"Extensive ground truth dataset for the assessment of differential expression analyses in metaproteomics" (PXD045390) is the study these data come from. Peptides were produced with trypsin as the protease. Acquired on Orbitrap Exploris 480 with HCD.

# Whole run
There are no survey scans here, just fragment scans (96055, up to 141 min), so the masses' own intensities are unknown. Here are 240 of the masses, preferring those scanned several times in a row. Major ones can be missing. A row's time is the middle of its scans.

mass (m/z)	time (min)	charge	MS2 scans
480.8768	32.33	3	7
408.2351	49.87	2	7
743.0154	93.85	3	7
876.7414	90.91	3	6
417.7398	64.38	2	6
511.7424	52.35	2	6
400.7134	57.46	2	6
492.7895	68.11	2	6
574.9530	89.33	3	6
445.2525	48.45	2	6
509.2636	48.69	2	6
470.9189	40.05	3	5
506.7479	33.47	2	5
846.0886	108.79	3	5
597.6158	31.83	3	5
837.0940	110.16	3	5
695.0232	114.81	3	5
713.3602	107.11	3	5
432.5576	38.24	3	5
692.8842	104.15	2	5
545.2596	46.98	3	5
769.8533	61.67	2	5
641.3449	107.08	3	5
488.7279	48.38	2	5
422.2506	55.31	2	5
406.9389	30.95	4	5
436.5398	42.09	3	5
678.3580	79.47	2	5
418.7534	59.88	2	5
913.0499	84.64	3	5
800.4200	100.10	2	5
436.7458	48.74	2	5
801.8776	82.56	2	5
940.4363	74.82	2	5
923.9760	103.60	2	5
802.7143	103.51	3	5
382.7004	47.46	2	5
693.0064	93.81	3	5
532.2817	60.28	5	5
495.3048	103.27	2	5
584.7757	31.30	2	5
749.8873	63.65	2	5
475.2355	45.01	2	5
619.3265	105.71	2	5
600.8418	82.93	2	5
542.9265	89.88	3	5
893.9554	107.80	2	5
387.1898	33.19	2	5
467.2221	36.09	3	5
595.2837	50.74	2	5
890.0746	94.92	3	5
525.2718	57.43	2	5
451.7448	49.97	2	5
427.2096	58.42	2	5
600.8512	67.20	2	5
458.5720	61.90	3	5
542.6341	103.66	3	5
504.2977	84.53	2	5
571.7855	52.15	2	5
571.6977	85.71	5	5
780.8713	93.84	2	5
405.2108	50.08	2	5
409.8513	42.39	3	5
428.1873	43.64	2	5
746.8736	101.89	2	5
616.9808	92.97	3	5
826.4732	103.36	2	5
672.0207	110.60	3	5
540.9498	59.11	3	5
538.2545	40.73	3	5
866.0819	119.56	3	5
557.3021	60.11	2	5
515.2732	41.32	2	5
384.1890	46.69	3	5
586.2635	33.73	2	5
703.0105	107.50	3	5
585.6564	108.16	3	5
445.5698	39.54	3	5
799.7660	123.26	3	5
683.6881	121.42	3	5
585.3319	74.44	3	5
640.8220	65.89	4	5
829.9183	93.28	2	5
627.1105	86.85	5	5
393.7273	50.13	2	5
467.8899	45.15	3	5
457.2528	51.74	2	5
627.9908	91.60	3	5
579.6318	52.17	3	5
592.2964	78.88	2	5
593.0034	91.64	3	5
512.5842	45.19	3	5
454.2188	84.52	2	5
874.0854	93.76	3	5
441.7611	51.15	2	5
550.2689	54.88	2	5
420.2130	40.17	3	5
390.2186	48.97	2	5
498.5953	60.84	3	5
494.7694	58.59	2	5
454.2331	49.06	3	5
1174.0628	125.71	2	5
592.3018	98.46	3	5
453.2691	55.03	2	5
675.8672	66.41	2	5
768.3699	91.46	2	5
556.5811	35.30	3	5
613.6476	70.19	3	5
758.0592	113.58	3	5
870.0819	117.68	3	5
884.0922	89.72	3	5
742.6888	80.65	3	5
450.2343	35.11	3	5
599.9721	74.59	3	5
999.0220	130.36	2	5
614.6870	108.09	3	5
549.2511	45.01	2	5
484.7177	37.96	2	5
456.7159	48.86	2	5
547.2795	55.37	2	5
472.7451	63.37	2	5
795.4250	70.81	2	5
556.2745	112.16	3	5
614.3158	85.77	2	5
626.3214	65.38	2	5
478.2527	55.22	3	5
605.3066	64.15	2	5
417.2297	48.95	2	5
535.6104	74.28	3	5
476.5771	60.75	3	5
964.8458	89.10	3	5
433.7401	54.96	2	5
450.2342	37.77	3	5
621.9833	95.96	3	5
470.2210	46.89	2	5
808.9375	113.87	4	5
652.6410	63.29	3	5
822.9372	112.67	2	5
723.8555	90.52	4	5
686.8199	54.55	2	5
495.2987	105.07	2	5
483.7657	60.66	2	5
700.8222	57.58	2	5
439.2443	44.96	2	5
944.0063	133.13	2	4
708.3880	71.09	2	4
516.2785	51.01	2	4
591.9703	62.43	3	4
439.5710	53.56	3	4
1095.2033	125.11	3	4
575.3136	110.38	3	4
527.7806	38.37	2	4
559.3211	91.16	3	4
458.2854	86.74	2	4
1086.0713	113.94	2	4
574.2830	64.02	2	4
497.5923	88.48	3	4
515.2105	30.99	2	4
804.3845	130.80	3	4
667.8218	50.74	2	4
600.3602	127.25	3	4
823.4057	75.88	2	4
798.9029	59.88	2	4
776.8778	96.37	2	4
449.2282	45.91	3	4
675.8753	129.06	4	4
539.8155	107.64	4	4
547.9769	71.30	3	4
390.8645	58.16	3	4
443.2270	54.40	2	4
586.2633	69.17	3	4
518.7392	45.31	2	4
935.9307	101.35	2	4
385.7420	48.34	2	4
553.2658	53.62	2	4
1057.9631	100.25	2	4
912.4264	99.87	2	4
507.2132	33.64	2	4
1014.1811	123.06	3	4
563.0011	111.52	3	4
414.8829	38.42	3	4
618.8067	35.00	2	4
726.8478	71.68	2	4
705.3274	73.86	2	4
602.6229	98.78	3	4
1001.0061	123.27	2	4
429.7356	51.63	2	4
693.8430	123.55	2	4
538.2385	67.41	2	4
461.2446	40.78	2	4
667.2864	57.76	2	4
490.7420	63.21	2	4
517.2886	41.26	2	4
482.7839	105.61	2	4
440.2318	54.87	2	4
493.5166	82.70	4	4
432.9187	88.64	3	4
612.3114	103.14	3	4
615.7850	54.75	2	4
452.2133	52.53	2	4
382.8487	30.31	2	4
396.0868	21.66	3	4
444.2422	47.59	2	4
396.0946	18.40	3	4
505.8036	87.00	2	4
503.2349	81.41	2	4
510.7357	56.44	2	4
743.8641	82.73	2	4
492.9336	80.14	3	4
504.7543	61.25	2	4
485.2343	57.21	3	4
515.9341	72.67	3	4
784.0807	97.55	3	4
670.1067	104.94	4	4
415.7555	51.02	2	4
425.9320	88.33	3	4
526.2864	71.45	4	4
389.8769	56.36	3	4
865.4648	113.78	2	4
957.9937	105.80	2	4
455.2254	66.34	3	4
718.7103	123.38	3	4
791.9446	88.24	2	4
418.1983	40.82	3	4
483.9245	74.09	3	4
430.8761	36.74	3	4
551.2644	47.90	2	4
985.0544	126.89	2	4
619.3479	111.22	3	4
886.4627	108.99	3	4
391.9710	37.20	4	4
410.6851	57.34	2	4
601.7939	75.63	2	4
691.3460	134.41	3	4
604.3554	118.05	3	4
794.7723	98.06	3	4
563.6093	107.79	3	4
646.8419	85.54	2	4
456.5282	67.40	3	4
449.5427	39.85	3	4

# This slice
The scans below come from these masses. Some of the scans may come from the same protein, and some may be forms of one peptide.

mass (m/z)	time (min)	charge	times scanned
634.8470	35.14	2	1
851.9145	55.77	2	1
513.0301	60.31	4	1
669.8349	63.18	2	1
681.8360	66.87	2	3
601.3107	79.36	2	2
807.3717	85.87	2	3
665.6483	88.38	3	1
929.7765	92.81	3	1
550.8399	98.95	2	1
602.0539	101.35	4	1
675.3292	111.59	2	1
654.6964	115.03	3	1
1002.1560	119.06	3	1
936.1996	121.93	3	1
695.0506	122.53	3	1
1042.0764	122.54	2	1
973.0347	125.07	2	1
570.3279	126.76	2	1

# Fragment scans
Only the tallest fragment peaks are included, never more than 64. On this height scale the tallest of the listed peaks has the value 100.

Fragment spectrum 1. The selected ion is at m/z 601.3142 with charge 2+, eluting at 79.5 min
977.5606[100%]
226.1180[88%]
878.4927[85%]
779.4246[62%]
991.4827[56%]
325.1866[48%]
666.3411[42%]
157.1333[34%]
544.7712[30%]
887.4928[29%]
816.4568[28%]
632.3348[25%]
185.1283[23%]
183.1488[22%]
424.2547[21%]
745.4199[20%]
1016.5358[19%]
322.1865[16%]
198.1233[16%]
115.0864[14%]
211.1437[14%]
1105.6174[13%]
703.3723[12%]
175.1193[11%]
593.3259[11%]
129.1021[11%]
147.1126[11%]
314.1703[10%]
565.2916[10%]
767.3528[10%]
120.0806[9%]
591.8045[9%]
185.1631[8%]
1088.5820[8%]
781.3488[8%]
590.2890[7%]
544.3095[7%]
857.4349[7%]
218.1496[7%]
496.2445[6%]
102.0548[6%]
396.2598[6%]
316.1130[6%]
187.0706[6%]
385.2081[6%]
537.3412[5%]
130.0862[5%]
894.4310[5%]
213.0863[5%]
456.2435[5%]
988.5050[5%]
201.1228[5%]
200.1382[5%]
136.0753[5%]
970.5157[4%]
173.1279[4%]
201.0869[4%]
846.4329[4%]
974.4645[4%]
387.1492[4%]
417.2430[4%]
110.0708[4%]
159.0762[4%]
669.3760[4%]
Peak labels:
| m/z | ion |
|---|---|
| 175.1193 | y1 +R |
| 322.1865 | y2 +F |
| 781.3488 | y6 |
| 894.4310 | y7 +L |
| 991.4827 | y8 +P |
| 496.2445 | y8^2 |
| 544.7712 | y9^2 +P |
| 211.1437 | b2 +LP |
| 974.4645 | y8-NH3 |
| 183.1488 | a2 |
| 102.0548 | E immonium |
| 120.0806 | F immonium |
Likeliest peptide: LPPLTENDFR (99%)
From: Adenine deaminase 2 (ade2, Q1MCF8, Rhizobium johnstonii)
Likely also present: ALEAALSQIER (2+), giving b2 185.1283, b3 314.1703, b4 385.2081, y3 417.2430, b5 456.2435, y5 632.3348, y6 745.4199, y7 816.4568, y8 887.4928, y9 1016.5358

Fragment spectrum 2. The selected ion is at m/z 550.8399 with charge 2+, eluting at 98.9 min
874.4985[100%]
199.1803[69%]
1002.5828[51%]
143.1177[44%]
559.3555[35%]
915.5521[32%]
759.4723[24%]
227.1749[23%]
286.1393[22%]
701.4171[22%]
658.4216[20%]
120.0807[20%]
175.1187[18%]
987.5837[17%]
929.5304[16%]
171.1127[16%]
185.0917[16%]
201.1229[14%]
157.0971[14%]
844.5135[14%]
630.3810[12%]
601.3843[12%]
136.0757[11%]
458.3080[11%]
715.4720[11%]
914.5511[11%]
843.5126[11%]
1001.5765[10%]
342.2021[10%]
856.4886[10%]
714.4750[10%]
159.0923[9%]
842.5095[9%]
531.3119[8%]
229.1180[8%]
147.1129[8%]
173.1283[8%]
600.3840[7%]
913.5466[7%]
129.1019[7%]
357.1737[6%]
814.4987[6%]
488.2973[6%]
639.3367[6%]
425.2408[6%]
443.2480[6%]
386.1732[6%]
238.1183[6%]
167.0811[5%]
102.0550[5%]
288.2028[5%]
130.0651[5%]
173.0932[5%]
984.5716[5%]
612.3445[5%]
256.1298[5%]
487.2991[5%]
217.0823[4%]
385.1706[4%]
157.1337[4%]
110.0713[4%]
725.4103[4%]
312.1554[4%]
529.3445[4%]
Peak labels:
| m/z | ion |
|---|---|
| 175.1187 | y1 +R |
| 288.2028 | y2 +I |
| 458.3080 | y4 +GL |
| 559.3555 | y5 +T |
| 658.4216 | y6 +V |
| 759.4723 | y7 +T |
| 874.4985 | y8 +D |
| 987.5837 | y9 +L |
| 227.1749 | b2 +LL |
| 342.2021 | b3 +D |
| 443.2480 | b4 +T |
| 856.4886 | y8-H2O |
| 425.2408 | b4-H2O |
| 199.1803 | a2 |
Likeliest peptide: LLDTVTGLIR (99%)
From: Adenine deaminase 2 (ade2, Q1MCF8, Rhizobium johnstonii)

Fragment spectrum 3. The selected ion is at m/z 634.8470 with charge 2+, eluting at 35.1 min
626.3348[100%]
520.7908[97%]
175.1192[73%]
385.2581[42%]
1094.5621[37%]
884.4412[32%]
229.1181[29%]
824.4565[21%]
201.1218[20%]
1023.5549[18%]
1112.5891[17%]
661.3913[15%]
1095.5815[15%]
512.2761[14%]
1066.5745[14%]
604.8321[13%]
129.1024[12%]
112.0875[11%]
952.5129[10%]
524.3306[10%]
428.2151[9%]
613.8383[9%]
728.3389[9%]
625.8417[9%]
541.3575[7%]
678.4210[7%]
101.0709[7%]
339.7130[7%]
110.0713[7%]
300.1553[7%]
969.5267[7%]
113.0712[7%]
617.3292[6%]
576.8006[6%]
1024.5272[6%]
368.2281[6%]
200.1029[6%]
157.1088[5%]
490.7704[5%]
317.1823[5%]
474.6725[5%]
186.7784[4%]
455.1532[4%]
Peak labels:
| m/z | ion |
|---|---|
| 175.1192 | y1 +R |
| 385.2581 | y3 +PI |
| 541.3575 | y4 +R |
| 678.4210 | y5 +H |
| 339.7130 | y5^2 |
| 969.5267 | y7 +QY |
| 520.7908 | y8^2 +A |
| 229.1181 | b2 +VE |
| 300.1553 | b3 +A |
| 428.2151 | b4 +Q |
| 728.3389 | b6 +YH |
| 884.4412 | b7 +R |
| 1094.5621 | b9 +PI |
| 157.1088 | y1-H2O |
| 368.2281 | y3-NH3 |
| 524.3306 | y4-NH3 |
| 661.3913 | y5-NH3 |
| 824.4565 | y6-NH3 |
| 952.5129 | y7-NH3 |
| 1023.5549 | y8-NH3 |
| 512.2761 | y8-NH3^2 |
| 576.8006 | y9-NH3^2 |
| 201.1218 | a2 |
| 1066.5745 | a9 |
| 625.8417 | prec-H2O^2 |
| 626.3348 | prec-NH3^2 |
| 200.1029 | int(AQ) |
| 101.0709 | Q immonium |
| 110.0713 | H immonium |
| 112.0875 | R-NH3 immonium |
Likeliest peptide: VEAQYHRPIR (99%)
From: Conserved hypothetical exported protein (RL3384, Q1MDV5, Rhizobium johnstonii)

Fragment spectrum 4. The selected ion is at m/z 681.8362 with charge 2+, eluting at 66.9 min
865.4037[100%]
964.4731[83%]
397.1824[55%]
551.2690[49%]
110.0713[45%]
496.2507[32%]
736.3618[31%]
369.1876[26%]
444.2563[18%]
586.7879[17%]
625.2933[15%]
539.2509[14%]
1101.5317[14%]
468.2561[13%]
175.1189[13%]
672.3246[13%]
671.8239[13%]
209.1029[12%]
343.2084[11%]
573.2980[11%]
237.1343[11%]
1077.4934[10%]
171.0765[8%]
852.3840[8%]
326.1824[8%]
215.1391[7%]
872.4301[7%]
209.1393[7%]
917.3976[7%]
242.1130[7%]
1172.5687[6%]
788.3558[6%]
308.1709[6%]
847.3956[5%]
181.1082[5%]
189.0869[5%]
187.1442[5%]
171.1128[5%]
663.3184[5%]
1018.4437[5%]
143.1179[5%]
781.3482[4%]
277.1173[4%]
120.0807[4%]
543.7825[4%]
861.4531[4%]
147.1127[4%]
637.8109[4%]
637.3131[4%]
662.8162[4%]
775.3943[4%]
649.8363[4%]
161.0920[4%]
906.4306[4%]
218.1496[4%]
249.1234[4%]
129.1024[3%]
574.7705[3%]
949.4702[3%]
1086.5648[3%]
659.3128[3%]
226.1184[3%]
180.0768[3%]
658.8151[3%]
Peak labels:
| m/z | ion |
|---|---|
| 175.1189 | y1 +R |
| 781.3482 | y7 |
| 852.3840 | y8 +A |
| 1077.4934 | y10 +PQ |
| 539.2509 | y10^2 |
| 574.7705 | y11^2 +A |
| 215.1391 | b2 +TL |
| 187.1442 | a2 |
| 120.0807 | F immonium |
Likeliest peptide: TLAPQASFDDAAR (50%)
From: N-terminal transmembrane anchored protein (RL1391, Q1MJH2, Rhizobium johnstonii), if the peptide is right

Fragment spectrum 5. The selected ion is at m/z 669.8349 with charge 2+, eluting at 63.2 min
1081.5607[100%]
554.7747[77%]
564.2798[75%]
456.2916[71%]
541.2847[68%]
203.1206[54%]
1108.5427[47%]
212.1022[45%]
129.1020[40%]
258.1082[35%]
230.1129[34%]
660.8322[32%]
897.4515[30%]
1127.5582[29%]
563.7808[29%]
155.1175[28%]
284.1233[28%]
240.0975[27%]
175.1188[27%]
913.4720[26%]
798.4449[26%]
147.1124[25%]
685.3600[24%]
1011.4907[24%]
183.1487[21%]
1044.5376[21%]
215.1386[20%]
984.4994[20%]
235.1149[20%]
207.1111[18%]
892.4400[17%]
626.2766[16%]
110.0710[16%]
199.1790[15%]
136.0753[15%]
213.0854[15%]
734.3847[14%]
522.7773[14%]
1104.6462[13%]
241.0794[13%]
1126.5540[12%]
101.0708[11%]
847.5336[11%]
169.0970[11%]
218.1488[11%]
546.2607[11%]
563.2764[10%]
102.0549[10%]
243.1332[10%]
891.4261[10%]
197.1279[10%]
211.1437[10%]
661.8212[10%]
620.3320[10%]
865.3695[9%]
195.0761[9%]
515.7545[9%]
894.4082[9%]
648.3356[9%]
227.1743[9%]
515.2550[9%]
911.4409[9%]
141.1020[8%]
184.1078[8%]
Peak labels:
| m/z | ion |
|---|---|
| 175.1188 | y1 +R |
| 456.2916 | y4 +PAL |
| 685.3600 | y6 +ND |
| 798.4449 | y7 +L |
| 913.4720 | y8 +D |
| 984.4994 | y9 +A |
| 1081.5607 | y10 +P |
| 541.2847 | y10^2 |
| 258.1082 | b2 +QE |
| 240.0975 | b2-H2O |
| 241.0794 | b2-NH3 |
| 865.3695 | b8-H2O |
| 101.0708 | a1 |
| 230.1129 | a2 |
| 660.8322 | prec-H2O^2 |
| 284.1233 | int(PAD) |
| 626.2766 | int(PADLND) |
| 102.0549 | E immonium |
Likeliest peptide: QEPADLNDPALR (98%)
From: Adenine deaminase 2 (ade2, Q1MCF8, Rhizobium johnstonii)

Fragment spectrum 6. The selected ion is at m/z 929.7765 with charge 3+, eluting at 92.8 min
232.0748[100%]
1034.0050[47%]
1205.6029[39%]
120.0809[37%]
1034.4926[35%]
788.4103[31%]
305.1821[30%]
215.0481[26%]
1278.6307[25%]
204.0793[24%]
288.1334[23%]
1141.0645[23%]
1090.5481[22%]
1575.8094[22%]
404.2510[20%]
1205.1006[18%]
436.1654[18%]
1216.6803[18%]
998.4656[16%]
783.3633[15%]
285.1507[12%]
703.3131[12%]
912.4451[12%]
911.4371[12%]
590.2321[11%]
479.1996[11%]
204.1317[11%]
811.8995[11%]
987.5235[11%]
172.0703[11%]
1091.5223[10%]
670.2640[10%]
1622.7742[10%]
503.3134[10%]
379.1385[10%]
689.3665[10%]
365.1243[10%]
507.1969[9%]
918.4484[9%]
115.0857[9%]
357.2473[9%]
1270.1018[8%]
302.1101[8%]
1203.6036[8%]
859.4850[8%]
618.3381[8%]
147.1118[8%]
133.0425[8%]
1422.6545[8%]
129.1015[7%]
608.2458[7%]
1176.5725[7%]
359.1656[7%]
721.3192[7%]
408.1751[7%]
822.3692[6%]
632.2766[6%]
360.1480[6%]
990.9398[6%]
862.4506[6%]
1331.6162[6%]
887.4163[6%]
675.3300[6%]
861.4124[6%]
Peak labels:
| m/z | ion |
|---|---|
| 147.1118 | y1 +K |
| 204.1317 | y2 +G |
| 305.1821 | y3 +T |
| 404.2510 | y4 +V |
| 503.3134 | y5 +V |
| 618.3381 | y6 +D |
| 689.3665 | y7 +A |
| 859.4850 | y9 +GI |
| 987.5235 | y10 +Q |
| 1203.6036 | y12 +TD |
| 1622.7742 | y16 |
| 811.8995 | y16^2 |
| 918.4484 | y18^2 +NV |
| 998.4656 | y19^2 +C[+57.0215] |
| 1034.0050 | y20^2 +A |
| 1090.5481 | y21^2 +L |
| 1141.0645 | y22^2 +T |
| 1176.5725 | y23^2 +A |
| 1205.1006 | y24^2 +G |
| 1278.6307 | y25^2 +F |
| 232.0748 | b2 +AC[+57.0215] |
| 379.1385 | b3 +F |
| 436.1654 | b4 +G |
| 507.1969 | b5 +A |
| 608.2458 | b6 +T |
| 721.3192 | b7 +L |
| 129.1015 | y1-H2O |
| 1270.1018 | y25-NH3^2 |
| 590.2321 | b6-H2O |
| 703.3131 | b7-H2O |
| 204.0793 | a2 |
| 365.1243 | int(C[+57.0215]FG) |
| 120.0809 | F immonium |
| 133.0425 | C(cam) immonium |
| 1205.6029 | y24^2 iso1 |
Likeliest peptide: AC[+57.0215]FGATLAC[+57.0215]NVGPHQTDQGIADVVTGK (98%)
From: Adenine deaminase 2 (ade2, Q1MCF8, Rhizobium johnstonii)

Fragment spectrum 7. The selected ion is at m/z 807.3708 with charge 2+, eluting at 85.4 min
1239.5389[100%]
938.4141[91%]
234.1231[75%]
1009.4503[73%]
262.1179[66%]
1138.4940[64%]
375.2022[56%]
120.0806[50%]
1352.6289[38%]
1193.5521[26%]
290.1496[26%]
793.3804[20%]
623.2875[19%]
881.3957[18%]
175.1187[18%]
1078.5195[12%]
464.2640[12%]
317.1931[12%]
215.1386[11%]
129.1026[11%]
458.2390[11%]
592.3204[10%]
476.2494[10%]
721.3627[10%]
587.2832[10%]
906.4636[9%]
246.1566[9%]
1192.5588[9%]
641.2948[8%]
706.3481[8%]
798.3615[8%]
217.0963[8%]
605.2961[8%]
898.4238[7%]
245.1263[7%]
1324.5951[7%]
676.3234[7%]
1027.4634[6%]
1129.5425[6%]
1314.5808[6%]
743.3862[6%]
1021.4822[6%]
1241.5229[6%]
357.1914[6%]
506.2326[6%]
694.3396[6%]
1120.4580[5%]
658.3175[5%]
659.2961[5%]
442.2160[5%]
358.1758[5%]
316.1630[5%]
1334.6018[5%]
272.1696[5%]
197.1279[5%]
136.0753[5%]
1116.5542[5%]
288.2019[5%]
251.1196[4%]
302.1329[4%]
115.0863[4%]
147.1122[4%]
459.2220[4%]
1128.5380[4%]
Peak labels:
| m/z | ion |
|---|---|
| 175.1187 | y1 +R |
| 246.1566 | y2 +A |
| 317.1931 | y3 +A |
| 464.2640 | y4 +F |
| 592.3204 | y5 +Q |
| 721.3627 | y6 +E |
| 881.3957 | y7 +C[+57.0215] |
| 938.4141 | y8 +G |
| 1009.4503 | y9 +A |
| 1138.4940 | y10 +E |
| 1239.5389 | y11 +T |
| 1352.6289 | y12 +L |
| 262.1179 | b2 +NF |
| 375.2022 | b3 +L |
| 476.2494 | b4 +T |
| 605.2961 | b5 +E |
| 676.3234 | b6 +A |
| 1334.6018 | y12-H2O |
| 357.1914 | b3-H2O |
| 358.1758 | b3-NH3 |
| 458.2390 | b4-H2O |
| 459.2220 | b4-NH3 |
| 587.2832 | b5-H2O |
| 658.3175 | b6-H2O |
| 659.2961 | b6-NH3 |
| 234.1231 | a2 |
| 798.3615 | prec-H2O^2 |
| 197.1279 | int(LT-H2O) |
| 215.1386 | int(LT) |
| 290.1496 | int(FAA) |
| 302.1329 | int(TEA) |
| 120.0806 | F immonium |
Likeliest peptide: NFLTEAGC[+57.0215]EQFAAR (99%)
From: N-terminal transmembrane anchored protein (RL1391, Q1MJH2, Rhizobium johnstonii)

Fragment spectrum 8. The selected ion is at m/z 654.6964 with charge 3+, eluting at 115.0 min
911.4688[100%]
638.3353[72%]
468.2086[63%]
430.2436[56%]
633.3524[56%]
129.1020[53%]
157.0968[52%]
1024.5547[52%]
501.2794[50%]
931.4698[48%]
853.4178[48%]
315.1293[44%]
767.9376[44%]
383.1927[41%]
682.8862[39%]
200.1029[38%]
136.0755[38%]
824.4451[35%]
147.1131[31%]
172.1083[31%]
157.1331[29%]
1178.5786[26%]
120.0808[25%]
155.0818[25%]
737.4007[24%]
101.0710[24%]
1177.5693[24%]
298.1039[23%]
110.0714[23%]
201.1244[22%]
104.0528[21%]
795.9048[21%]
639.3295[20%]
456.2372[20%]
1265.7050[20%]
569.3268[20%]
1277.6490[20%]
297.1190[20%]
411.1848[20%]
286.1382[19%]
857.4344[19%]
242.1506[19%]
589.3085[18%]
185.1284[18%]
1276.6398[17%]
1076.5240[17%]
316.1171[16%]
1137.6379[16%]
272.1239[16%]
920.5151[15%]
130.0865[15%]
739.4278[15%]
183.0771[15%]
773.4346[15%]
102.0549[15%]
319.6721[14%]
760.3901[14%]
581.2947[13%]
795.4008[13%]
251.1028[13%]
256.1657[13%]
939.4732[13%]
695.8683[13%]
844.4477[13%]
Peak labels:
| m/z | ion |
|---|---|
| 430.2436 | y4 |
| 501.2794 | y5 +A |
| 638.3353 | y6 +H |
| 319.6721 | y6^2 |
| 737.4007 | y7 +V |
| 824.4451 | y8 +S |
| 911.4688 | y9 +S |
| 456.2372 | y9^2 |
| 1024.5547 | y10 +I |
| 1137.6379 | y11 +L |
| 569.3268 | y11^2 |
| 1265.7050 | y13 +GA |
| 633.3524 | y13^2 |
| 682.8862 | y14^2 +V |
| 739.4278 | y15^2 +L |
| 767.9376 | y16^2 +G |
| 200.1029 | b2 +QA |
| 315.1293 | b3 +D |
| 183.0771 | b2-NH3 |
| 297.1190 | b3-H2O |
| 298.1039 | b3-NH3 |
| 411.1848 | b4-NH3 |
| 468.2086 | b5-NH3 |
| 581.2947 | b6-NH3 |
| 920.5151 | b10-H2O |
| 101.0710 | a1 |
| 172.1083 | a2 |
| 129.1020 | int(VG-CO) |
| 157.0968 | int(VG) |
| 157.1331 | int(AL-CO) |
| 185.1284 | int(AL) |
| 201.1244 | int(IS) |
| 242.1506 | int(GAL) |
| 286.1382 | int(DIG) |
| 110.0714 | H immonium |
Likeliest peptide: QADIGLVGALISSVHAPASR (99%)
From: Adenine deaminase 2 (ade2, Q1MCF8, Rhizobium johnstonii)

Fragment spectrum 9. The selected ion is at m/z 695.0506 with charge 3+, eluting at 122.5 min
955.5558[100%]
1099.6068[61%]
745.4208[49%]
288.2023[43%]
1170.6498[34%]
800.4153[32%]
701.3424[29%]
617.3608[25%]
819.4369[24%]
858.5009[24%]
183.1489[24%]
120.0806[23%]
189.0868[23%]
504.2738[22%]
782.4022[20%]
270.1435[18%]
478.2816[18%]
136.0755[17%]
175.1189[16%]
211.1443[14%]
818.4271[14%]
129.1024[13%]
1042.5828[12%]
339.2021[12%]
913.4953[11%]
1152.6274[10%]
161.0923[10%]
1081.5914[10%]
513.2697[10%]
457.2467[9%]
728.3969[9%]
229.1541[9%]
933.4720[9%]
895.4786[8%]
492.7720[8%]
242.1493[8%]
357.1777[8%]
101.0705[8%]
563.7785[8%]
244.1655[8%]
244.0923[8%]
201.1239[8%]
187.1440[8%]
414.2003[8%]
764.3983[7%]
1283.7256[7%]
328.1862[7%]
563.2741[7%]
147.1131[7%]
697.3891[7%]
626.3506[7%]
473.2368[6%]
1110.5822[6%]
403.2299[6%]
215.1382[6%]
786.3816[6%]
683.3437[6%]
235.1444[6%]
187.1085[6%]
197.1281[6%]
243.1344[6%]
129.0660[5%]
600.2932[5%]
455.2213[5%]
Peak labels:
| m/z | ion |
|---|---|
| 175.1189 | y1 +R |
| 288.2023 | y2 +L |
| 403.2299 | y3 +D |
| 504.2738 | y4 +T |
| 617.3608 | y5 +L |
| 745.4208 | y6 +Q |
| 858.5009 | y7 +I |
| 955.5558 | y8 +P |
| 478.2816 | y8^2 |
| 1042.5828 | y9 +S |
| 1099.6068 | y10 +G |
| 1170.6498 | y11 +A |
| 1283.7256 | y12 +L |
| 189.0868 | b2 +TS |
| 473.2368 | b6 |
| 701.3424 | b8 +LD |
| 800.4153 | b9 +V |
| 913.4953 | b10 +L |
| 728.3969 | y6-NH3 |
| 1081.5914 | y10-H2O |
| 1152.6274 | y11-H2O |
| 270.1435 | b3-H2O |
| 455.2213 | b6-H2O |
| 683.3437 | b8-H2O |
| 782.4022 | b9-H2O |
| 895.4786 | b10-H2O |
| 1110.5822 | b13-H2O |
| 161.0923 | a2 |
| 129.0660 | int(GA) |
| 183.1489 | int(PI-CO) |
| 187.1085 | int(SV) |
| 187.1440 | int(LT-CO) |
| 197.1281 | int(LT-H2O) |
| 211.1443 | int(PI) |
| 215.1382 | int(LT) |
| 242.1493 | int(IQ) |
| 328.1862 | int(LDV) |
| 339.2021 | int(PIQ) |
| 357.1777 | int(GALD) |
| 101.0705 | Q immonium |
Likeliest peptide: TSVGGALDVLAGSPIQLTDLR (99%)
From: N-terminal transmembrane anchored protein (RL1391, Q1MJH2, Rhizobium johnstonii)

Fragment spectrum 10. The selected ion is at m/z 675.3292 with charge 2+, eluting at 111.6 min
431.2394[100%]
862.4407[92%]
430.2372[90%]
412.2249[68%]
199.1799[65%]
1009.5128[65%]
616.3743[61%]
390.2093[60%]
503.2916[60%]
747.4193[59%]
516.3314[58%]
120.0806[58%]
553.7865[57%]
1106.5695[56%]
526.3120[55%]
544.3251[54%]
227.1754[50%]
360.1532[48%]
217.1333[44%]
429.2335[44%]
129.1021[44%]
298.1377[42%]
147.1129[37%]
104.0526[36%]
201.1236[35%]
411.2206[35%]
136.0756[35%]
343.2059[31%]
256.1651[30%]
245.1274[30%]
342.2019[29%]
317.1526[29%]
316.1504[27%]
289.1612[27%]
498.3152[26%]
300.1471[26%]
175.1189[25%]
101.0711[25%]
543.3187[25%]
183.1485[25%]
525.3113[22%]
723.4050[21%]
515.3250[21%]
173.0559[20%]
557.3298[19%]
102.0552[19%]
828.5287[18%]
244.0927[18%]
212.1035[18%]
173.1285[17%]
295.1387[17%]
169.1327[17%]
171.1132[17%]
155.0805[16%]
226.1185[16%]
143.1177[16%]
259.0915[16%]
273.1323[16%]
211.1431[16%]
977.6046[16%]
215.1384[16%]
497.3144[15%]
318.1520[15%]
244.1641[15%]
Peak labels:
| m/z | ion |
|---|---|
| 175.1189 | y1 +R |
| 289.1612 | y3 +GG |
| 390.2093 | y4 +T |
| 503.2916 | y5 +I |
| 616.3743 | y6 +L |
| 747.4193 | y7 +M |
| 862.4407 | y8 +D |
| 1009.5128 | y9 +F |
| 1106.5695 | y10 +P |
| 553.7865 | y10^2 |
| 173.0559 | b2 +GD |
| 244.0927 | b3 +A |
| 360.1532 | int(PFD) |
| 104.0526 | M immonium |
| 120.0806 | F immonium |
Likeliest peptide: GDAPFDMLITGGR (99%)
From: Adenine deaminase 2 (ade2, Q1MCF8, Rhizobium johnstonii)

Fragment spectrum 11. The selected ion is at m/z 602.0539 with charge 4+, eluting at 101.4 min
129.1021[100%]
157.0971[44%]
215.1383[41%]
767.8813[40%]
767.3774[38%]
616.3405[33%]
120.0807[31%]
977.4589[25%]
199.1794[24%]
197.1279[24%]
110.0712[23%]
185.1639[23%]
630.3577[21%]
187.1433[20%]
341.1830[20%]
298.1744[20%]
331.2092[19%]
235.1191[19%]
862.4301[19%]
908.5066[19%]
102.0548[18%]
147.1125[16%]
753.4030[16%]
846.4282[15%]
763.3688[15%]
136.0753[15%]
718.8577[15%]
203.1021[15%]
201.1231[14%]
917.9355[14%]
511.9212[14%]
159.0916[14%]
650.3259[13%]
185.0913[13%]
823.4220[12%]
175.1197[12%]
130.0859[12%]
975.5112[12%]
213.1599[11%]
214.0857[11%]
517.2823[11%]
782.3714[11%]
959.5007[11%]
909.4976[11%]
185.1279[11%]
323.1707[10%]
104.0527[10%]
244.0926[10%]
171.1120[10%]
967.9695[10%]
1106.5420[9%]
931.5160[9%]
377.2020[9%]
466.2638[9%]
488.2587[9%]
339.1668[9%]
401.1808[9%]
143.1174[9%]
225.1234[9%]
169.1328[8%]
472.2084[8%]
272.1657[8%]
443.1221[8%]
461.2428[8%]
Peak labels:
| m/z | ion |
|---|---|
| 175.1197 | y1 +R |
| 331.2092 | y3 +GV |
| 616.3405 | y6 +GLD |
| 753.4030 | y7 +H |
| 377.2020 | y7^2 |
| 650.3259 | y12^2 |
| 718.8577 | y13^2 +H |
| 767.3774 | y14^2 +P |
| 511.9212 | y14^3 |
| 917.9355 | y16^2 +WD |
| 157.0971 | b2 +GV |
| 1106.5420 | b10 |
| 341.1830 | b4-H2O |
| 129.1021 | a2 |
| 401.1808 | int(VWD) |
| 102.0548 | E immonium |
| 110.0712 | H immonium |
| 120.0807 | F immonium |
| 159.0916 | W immonium |
| 767.8813 | y14^2 iso1 |
Likeliest peptide: GVTTIVWDPHEFGNVHGLDGVR (90%)
From: Adenine deaminase 2 (ade2, Q1MCF8, Rhizobium johnstonii)

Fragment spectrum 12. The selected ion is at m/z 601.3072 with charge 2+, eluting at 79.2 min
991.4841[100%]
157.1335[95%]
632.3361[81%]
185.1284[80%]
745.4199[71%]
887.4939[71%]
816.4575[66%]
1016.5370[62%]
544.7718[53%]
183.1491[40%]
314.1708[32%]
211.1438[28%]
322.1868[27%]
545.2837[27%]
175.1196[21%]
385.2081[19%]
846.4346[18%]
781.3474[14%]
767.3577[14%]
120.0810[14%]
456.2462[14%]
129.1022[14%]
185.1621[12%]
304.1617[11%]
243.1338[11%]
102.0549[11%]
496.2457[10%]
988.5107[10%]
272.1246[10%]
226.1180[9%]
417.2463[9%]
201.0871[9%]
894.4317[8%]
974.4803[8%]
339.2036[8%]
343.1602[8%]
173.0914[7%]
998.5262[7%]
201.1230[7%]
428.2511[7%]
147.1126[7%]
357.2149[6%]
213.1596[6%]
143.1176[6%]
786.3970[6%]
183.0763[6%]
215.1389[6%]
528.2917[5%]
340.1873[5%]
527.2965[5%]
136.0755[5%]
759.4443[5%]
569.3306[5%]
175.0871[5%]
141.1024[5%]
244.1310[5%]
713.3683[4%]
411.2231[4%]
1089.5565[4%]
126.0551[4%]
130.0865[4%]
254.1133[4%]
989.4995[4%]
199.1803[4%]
The same precursor as scan 1 and at about the same time. Recurring here: that scan's b2, y1, y2, y6, y7, y8, y8^2 and y9^2.
Peak labels:
| m/z | ion |
|---|---|
| 175.1196 | y1 +R |
| 322.1868 | y2 +F |
| 781.3474 | y6 |
| 894.4317 | y7 +L |
| 991.4841 | y8 +P |
| 496.2457 | y8^2 |
| 544.7718 | y9^2 +P |
| 211.1438 | b2 +LP |
| 183.1491 | a2 |
| 102.0549 | E immonium |
| 120.0810 | F immonium |
Likeliest peptide: LPPLTENDFR (90%)
From: Adenine deaminase 2 (ade2, Q1MCF8, Rhizobium johnstonii)
Likely also present: ALEAALSQIER (2+), giving b2 185.1284, y2 304.1617, b3 314.1708, b4 385.2081, y3 417.2463, b5 456.2462, b6 569.3306, y5 632.3361, y6 745.4199, y7 816.4575, y8 887.4939, y9 1016.5370

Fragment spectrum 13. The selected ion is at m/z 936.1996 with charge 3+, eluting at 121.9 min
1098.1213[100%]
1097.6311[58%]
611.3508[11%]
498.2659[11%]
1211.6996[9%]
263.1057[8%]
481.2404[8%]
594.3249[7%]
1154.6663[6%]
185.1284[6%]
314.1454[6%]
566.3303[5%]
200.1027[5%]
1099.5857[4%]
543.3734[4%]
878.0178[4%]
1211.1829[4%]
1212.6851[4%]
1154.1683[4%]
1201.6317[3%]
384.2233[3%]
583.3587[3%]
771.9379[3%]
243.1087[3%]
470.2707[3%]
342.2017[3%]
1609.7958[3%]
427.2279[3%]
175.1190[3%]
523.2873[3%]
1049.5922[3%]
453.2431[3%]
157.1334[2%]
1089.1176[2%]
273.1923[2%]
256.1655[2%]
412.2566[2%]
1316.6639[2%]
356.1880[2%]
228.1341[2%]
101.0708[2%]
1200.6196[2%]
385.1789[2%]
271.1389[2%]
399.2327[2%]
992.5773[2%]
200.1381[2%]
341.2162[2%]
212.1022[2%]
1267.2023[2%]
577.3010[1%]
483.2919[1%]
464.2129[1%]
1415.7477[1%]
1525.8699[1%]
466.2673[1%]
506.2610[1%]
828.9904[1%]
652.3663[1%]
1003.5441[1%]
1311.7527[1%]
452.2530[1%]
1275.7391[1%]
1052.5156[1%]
Peak labels: no assignments
Likeliest peptide: unknown

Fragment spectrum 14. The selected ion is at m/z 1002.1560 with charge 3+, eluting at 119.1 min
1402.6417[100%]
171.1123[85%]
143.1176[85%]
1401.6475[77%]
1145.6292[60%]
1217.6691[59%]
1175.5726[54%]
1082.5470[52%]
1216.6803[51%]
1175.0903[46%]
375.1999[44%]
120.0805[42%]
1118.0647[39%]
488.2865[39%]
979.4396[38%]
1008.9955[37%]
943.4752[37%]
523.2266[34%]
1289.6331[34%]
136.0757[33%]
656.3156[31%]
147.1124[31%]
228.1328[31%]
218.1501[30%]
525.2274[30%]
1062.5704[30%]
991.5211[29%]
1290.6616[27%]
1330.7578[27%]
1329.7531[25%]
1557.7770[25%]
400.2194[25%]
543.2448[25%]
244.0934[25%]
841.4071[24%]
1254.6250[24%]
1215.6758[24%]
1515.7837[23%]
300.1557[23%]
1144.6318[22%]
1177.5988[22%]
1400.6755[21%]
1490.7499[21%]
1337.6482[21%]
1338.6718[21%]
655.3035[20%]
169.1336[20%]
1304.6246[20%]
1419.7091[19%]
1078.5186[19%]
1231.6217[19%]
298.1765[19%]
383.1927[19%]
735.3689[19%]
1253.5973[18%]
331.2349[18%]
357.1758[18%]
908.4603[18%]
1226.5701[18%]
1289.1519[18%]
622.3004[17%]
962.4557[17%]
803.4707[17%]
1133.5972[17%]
Peak labels:
| m/z | ion |
|---|---|
| 147.1124 | y1 +K |
| 218.1501 | y2 +A |
| 331.2349 | y3 +L |
| 1557.7770 | y15 |
| 943.4752 | y19^2 |
| 1008.9955 | y20^2 +M |
| 1082.5470 | y21^2 +F |
| 1118.0647 | y22^2 +A |
| 1175.0903 | y23^2 +N |
| 1231.6217 | y24^2 +L |
| 1289.1519 | y25^2 +D |
| 171.1123 | b2 +GL |
| 300.1557 | b3 +E |
| 357.1758 | b4 +G |
| 543.2448 | b6 +AD |
| 656.3156 | b7 +L |
| 841.4071 | b9 +NA |
| 525.2274 | b6-H2O |
| 143.1176 | a2 |
| 244.0934 | int(GAD) |
| 120.0805 | F immonium |
Likeliest peptide: GLEGADLNAFMASGITSDHELTSGADLLAK (90%)
From: Adenine deaminase 2 (ade2, Q1MCF8, Rhizobium johnstonii)

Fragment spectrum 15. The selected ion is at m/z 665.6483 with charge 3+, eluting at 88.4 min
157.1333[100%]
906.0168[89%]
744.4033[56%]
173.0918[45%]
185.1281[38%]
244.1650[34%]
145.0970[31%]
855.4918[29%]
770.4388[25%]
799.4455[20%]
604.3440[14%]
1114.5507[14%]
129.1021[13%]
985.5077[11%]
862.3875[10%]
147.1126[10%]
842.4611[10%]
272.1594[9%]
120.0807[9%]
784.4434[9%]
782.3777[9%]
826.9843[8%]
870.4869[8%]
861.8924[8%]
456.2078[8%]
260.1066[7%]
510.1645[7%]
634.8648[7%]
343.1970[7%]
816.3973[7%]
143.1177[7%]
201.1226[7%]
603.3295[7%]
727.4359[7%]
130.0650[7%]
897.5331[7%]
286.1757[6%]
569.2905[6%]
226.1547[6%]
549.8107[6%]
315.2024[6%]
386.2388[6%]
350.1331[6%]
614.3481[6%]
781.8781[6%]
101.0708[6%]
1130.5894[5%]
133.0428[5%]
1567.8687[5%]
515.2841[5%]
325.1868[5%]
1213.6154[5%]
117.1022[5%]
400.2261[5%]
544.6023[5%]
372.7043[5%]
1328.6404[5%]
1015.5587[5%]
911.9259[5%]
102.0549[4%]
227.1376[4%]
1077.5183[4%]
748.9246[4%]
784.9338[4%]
Peak labels:
| m/z | ion |
|---|---|
| 147.1126 | y1 +K |
| 603.3295 | y5 |
| 799.4455 | y7 +PV |
| 400.2261 | y7^2 |
| 870.4869 | y8 +A |
| 985.5077 | y9 +D |
| 1114.5507 | y10 +E |
| 1213.6154 | y11 +V |
| 1328.6404 | y12 +D |
| 781.8781 | y14^2 +SF |
| 861.8924 | y15^2 +C[+57.0215] |
| 173.0918 | b2 +TA |
| 272.1594 | b3 +V |
| 129.1021 | y1-H2O |
| 201.1226 | y2-NH3 |
| 145.0970 | a2 |
| 244.1650 | a3 |
| 350.1331 | int(SFD) |
| 510.1645 | int(C[+57.0215]SFD) |
| 102.0549 | E immonium |
| 120.0807 | F immonium |
| 133.0428 | C(cam) immonium |
| 782.3777 | y14^2 iso1 |
| 862.3875 | y15^2 iso1 |
Likeliest peptide: TAVC[+57.0215]SFDVEDAPVHFTAK isolated at M+1 (99%)
From: N-terminal transmembrane anchored protein (RL1391, Q1MJH2, Rhizobium johnstonii)

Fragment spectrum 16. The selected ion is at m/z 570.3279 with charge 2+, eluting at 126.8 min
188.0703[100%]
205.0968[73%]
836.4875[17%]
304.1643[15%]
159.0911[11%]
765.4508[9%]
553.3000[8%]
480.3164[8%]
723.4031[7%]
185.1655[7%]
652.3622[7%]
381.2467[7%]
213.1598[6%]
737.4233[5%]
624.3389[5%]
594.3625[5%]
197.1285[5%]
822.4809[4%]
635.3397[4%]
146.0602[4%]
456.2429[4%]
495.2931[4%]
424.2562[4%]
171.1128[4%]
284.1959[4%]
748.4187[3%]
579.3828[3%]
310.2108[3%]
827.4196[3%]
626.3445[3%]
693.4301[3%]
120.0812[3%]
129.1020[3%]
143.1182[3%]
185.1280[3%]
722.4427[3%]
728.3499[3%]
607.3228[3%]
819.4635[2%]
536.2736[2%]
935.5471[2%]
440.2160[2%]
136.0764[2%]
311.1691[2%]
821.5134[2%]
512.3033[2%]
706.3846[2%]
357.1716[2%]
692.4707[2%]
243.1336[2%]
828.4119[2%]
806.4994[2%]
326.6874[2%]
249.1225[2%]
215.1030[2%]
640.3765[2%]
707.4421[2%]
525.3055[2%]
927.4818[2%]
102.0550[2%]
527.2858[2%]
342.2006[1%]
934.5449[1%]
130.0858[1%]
Peak labels:
| m/z | ion |
|---|---|
| 205.0968 | y1 +W |
| 304.1643 | y2 +V |
| 927.4818 | y8 |
| 213.1598 | b2 +VL |
| 342.2006 | b3 +E |
| 456.2429 | b4 +N |
| 553.3000 | b5 +P |
| 652.3622 | b6 +V |
| 765.4508 | b7 +L |
| 836.4875 | b8 +A |
| 935.5471 | b9 +V |
| 536.2736 | b5-NH3 |
| 635.3397 | b6-NH3 |
| 748.4187 | b7-NH3 |
| 819.4635 | b8-NH3 |
| 185.1655 | a2 |
| 143.1182 | int(AV-CO) |
| 171.1128 | int(AV) |
| 185.1280 | int(LA) |
| 197.1285 | int(PV) |
| 243.1336 | int(LE) |
| 284.1959 | int(VLA) |
| 310.2108 | int(PVL) |
| 311.1691 | int(NPV) |
| 381.2467 | int(PVLA) |
| 424.2562 | int(NPVL) |
| 480.3164 | int(PVLAV) |
| 102.0550 | E immonium |
| 159.0911 | W immonium |
Likeliest peptide: VLENPVLAVW (98%)
From: Adenine deaminase 2 (ade2, Q1MCF8, Rhizobium johnstonii)

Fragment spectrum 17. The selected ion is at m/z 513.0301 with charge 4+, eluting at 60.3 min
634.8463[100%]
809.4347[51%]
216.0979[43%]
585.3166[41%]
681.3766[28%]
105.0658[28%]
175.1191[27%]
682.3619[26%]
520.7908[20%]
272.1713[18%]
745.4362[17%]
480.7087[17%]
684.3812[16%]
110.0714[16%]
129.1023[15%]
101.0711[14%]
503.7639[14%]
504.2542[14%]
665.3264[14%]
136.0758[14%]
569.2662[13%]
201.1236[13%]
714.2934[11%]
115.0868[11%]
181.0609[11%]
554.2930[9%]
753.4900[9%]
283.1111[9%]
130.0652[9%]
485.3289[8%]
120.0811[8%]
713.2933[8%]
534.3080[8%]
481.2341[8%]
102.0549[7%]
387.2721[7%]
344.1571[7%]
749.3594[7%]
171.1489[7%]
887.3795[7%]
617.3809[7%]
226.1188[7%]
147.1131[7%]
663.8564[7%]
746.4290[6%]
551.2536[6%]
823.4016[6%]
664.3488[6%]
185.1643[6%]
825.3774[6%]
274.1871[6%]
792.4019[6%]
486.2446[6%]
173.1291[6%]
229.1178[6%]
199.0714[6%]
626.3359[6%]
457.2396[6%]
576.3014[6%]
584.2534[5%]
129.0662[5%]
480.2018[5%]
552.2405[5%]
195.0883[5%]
Peak labels:
| m/z | ion |
|---|---|
| 175.1191 | y1 +R |
| 520.7908 | y8^2 |
| 585.3166 | y9^2 +E |
| 634.8463 | y10^2 +V |
| 684.3812 | y11^2 +V |
| 129.0662 | b2 +AG |
| 226.1188 | b3 +P |
| 569.2662 | b6 +QTN |
| 576.3014 | y9-H2O^2 |
| 626.3359 | y10-NH3^2 |
| 551.2536 | b6-H2O |
| 552.2405 | b6-NH3 |
| 665.3264 | b7-NH3 |
| 101.0711 | a2 |
| 201.1236 | int(VE-CO) |
| 216.0979 | int(TN) |
| 229.1178 | int(VE) |
| 344.1571 | int(QTN) |
| 457.2396 | int(QTNL) |
| 554.2930 | int(PQTNL) |
| 102.0549 | E immonium |
| 110.0714 | H immonium |
| 136.0758 | Y immonium |
Likeliest peptide: AGPQTNLVVEAQYHRPIR (90%)
From: Conserved hypothetical exported protein (RL3384, Q1MDV5, Rhizobium johnstonii)

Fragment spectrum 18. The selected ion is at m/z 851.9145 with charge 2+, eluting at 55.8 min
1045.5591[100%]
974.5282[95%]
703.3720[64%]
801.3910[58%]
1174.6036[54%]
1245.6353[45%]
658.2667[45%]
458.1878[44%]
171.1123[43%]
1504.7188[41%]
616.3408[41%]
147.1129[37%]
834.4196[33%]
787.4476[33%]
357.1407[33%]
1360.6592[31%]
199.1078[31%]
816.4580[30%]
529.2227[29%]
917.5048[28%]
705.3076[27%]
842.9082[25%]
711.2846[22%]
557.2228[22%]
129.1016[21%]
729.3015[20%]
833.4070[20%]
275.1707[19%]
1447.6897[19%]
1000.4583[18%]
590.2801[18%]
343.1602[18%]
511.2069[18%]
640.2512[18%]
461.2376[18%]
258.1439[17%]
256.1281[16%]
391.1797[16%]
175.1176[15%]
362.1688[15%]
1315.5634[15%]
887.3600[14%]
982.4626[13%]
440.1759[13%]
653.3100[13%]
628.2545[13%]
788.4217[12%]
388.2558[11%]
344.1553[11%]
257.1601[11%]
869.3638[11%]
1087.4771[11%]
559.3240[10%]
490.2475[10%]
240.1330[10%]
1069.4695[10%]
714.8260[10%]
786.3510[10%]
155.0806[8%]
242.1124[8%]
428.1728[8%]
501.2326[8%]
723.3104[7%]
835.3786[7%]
Peak labels:
| m/z | ion |
|---|---|
| 147.1129 | y1 +K |
| 275.1707 | y2 +Q |
| 388.2558 | y3 +L |
| 559.3240 | y5 +GN |
| 616.3408 | y6 +G |
| 703.3720 | y7 +S |
| 816.4580 | y8 +L |
| 917.5048 | y9 +T |
| 974.5282 | y10 +G |
| 1045.5591 | y11 +A |
| 1174.6036 | y12 +E |
| 1245.6353 | y13 +A |
| 1360.6592 | y14 +D |
| 1447.6897 | y15 +S |
| 1504.7188 | y16 +G |
| 801.3910 | y17^2 +P |
| 199.1078 | b2 +TP |
| 256.1281 | b3 +G |
| 343.1602 | b4 +S |
| 458.1878 | b5 +D |
| 529.2227 | b6 +A |
| 658.2667 | b7 +E |
| 729.3015 | b8 +A |
| 887.3600 | b10 +GT |
| 1000.4583 | b11 +L |
| 1087.4771 | b12 +S |
| 1315.5634 | b15 +GGN |
| 129.1016 | y1-H2O |
| 257.1601 | y2-H2O |
| 258.1439 | y2-NH3 |
| 440.1759 | b5-H2O |
| 511.2069 | b6-H2O |
| 640.2512 | b7-H2O |
| 711.2846 | b8-H2O |
| 869.3638 | b10-H2O |
| 1069.4695 | b12-H2O |
| 171.1123 | a2 |
| 501.2326 | a6 |
| 842.9082 | prec-H2O^2 |
| 155.0806 | int(PG) |
| 242.1124 | int(PGS) |
| 357.1407 | int(PGSD) |
| 557.2228 | int(PGSDAE) |
Likeliest peptide: TPGSDAEAGTLSGGNLQK (99%)
From: ATP-binding component of ABC transporter (pRL100338, Q1M7G8, Rhizobium johnstonii)

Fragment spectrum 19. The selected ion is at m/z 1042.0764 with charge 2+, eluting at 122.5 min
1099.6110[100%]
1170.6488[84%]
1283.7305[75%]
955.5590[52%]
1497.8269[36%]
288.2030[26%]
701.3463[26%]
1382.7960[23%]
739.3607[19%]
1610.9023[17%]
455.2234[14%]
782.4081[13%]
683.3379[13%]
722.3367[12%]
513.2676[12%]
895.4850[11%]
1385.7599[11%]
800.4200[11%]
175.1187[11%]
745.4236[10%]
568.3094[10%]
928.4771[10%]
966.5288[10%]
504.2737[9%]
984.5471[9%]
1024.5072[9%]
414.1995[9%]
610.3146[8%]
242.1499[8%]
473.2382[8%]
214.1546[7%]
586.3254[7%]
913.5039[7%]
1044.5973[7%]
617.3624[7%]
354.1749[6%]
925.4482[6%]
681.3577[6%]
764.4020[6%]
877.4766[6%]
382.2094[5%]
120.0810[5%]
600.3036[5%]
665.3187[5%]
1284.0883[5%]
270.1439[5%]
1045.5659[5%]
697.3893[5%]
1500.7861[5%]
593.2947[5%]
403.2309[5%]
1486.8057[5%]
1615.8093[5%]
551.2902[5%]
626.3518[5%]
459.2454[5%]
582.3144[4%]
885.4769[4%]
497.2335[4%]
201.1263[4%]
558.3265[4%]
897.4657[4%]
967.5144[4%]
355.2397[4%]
The same neutral mass as scan 9, at another charge and at about the same time. Shared peaks include scan 9's y3, y4, y5, y6, y8, y10, y11 and y12.
Peak labels:
| m/z | ion |
|---|---|
| 175.1187 | y1 +R |
| 288.2030 | y2 +L |
| 403.2309 | y3 +D |
| 504.2737 | y4 +T |
| 617.3624 | y5 +L |
| 745.4236 | y6 +Q |
| 955.5590 | y8 +PI |
| 1099.6110 | y10 +GS |
| 1170.6488 | y11 +A |
| 1283.7305 | y12 +L |
| 1382.7960 | y13 +V |
| 1497.8269 | y14 +D |
| 1610.9023 | y15 +L |
| 473.2382 | b6 |
| 586.3254 | b7 +L |
| 701.3463 | b8 +D |
| 800.4200 | b9 +V |
| 913.5039 | b10 +L |
| 984.5471 | b11 +A |
| 270.1439 | b3-H2O |
| 455.2234 | b6-H2O |
| 568.3094 | b7-H2O |
| 683.3379 | b8-H2O |
| 782.4081 | b9-H2O |
| 895.4850 | b10-H2O |
| 966.5288 | b11-H2O |
| 558.3265 | a7 |
| 214.1546 | int(IQ-CO) |
| 242.1499 | int(IQ) |
Likeliest peptide: TSVGGALDVLAGSPIQLTDLR (99%)
From: N-terminal transmembrane anchored protein (RL1391, Q1MJH2, Rhizobium johnstonii)

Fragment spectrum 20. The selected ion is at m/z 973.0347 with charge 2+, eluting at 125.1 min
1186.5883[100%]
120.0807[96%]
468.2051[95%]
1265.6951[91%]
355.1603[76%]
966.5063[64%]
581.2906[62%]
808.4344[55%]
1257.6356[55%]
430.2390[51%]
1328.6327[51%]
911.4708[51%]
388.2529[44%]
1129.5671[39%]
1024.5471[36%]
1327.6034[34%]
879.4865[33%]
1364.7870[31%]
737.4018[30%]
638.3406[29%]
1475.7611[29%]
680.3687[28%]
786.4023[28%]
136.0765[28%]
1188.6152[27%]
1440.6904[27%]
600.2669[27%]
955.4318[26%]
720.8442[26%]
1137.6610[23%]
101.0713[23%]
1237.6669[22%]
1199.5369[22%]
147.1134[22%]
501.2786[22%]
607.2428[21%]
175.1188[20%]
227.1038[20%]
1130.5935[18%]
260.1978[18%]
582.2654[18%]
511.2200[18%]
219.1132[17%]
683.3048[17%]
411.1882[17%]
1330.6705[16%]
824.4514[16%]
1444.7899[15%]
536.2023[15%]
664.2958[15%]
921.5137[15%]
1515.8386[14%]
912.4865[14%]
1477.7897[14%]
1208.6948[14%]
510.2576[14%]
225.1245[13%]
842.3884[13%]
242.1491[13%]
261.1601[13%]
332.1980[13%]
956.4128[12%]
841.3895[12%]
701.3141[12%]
Compared with scan 8, the neutral mass is about 17.01 Da lighter. Recurring here: scan 8's y4, y5, y6, y7, y8, y9, y10 and y13.
Peak labels:
| m/z | ion |
|---|---|
| 175.1188 | y1 +R |
| 430.2390 | y4 +PAS |
| 501.2786 | y5 +A |
| 638.3406 | y6 +H |
| 737.4018 | y7 +V |
| 824.4514 | y8 +S |
| 911.4708 | y9 +S |
| 1024.5471 | y10 +I |
| 1208.6948 | y12 +AL |
| 1265.6951 | y13 +G |
| 1364.7870 | y14 +V |
| 411.1882 | b4 |
| 468.2051 | b5 +G |
| 581.2906 | b6 +L |
| 680.3687 | b7 +V |
| 808.4344 | b9 +GA |
| 921.5137 | b10 +L |
| 1444.7899 | b15 |
| 1515.8386 | b16 +A |
| 242.1491 | int(GAL) |
| 101.0713 | Q immonium |
Likeliest peptide: [-17.0265]-QADIGLVGALISSVHAPASR (90%)
From: Adenine deaminase 2 (ade2, Q1MCF8, Rhizobium johnstonii)
Likely also present: ELGGDGATGTNPEQLFAAGYSAC[+57.0215]FLGALK (3+), giving y1 147.1134, y2 260.1978, y4 388.2529, b7 600.2669, b8 701.3141, y9 966.5063, y10 1129.5671, y11 1186.5883, y12 1257.6356

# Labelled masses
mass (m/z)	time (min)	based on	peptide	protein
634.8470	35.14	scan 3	VEAQYHRPIR	Conserved hypothetical exported protein (Q1MDV5)
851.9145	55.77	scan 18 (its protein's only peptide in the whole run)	TPGSDAEAGTLSGGNLQK	ATP-binding component of ABC transporter (Q1M7G8) (rests on one peptide)
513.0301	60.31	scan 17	AGPQTNLVVEAQYHRPIR	Conserved hypothetical exported protein (Q1MDV5)
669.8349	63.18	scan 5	QEPADLNDPALR	ade2
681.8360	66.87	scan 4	TLAPQASFDDAAR (uncertain)	N-terminal transmembrane anchored protein (Q1MJH2), if the peptide is right
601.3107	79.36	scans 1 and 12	LPPLTENDFR	ade2
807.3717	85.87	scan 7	NFLTEAGC[+57.0215]EQFAAR	N-terminal transmembrane anchored protein (Q1MJH2)
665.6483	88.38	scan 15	TAVC[+57.0215]SFDVEDAPVHFTAK isolated at M+1	N-terminal transmembrane anchored protein (Q1MJH2)
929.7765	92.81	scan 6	AC[+57.0215]FGATLAC[+57.0215]NVGPHQTDQGIADVVTGK	ade2
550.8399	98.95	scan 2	LLDTVTGLIR	ade2
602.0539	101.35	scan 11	GVTTIVWDPHEFGNVHGLDGVR	ade2
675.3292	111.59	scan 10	GDAPFDMLITGGR	ade2
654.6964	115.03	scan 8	QADIGLVGALISSVHAPASR	ade2
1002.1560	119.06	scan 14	GLEGADLNAFMASGITSDHELTSGADLLAK	ade2
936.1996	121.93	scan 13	unlabelled	-
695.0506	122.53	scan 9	TSVGGALDVLAGSPIQLTDLR	N-terminal transmembrane anchored protein (Q1MJH2)
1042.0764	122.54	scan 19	TSVGGALDVLAGSPIQLTDLR	N-terminal transmembrane anchored protein (Q1MJH2)
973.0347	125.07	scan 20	[-17.0265]-QADIGLVGALISSVHAPASR	ade2
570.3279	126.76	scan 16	VLENPVLAVW	ade2

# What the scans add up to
- Scans 1, 2, 5, 6, 8, 10, 11, 12, 14, 16 and 20: 9 peptides of Adenine deaminase 2 (ade2, Q1MCF8, Rhizobium johnstonii). These scans cover residues 7-18, 27-69, 112-133, 220-249, 391-400 and 559-595 of its 595 residues.
- Scans 3 and 17: 2 peptides of Conserved hypothetical exported protein (RL3384, Q1MDV5, Rhizobium johnstonii). These scans cover residues 29-46 of its 101 residues.
- Scans 7, 9, 15 and 19: 3 peptides of N-terminal transmembrane anchored protein (RL1391, Q1MJH2, Rhizobium johnstonii). These scans cover residues 68-85, 110-130 and 169-182 of its 182 residues. Scan 4 may belong here too.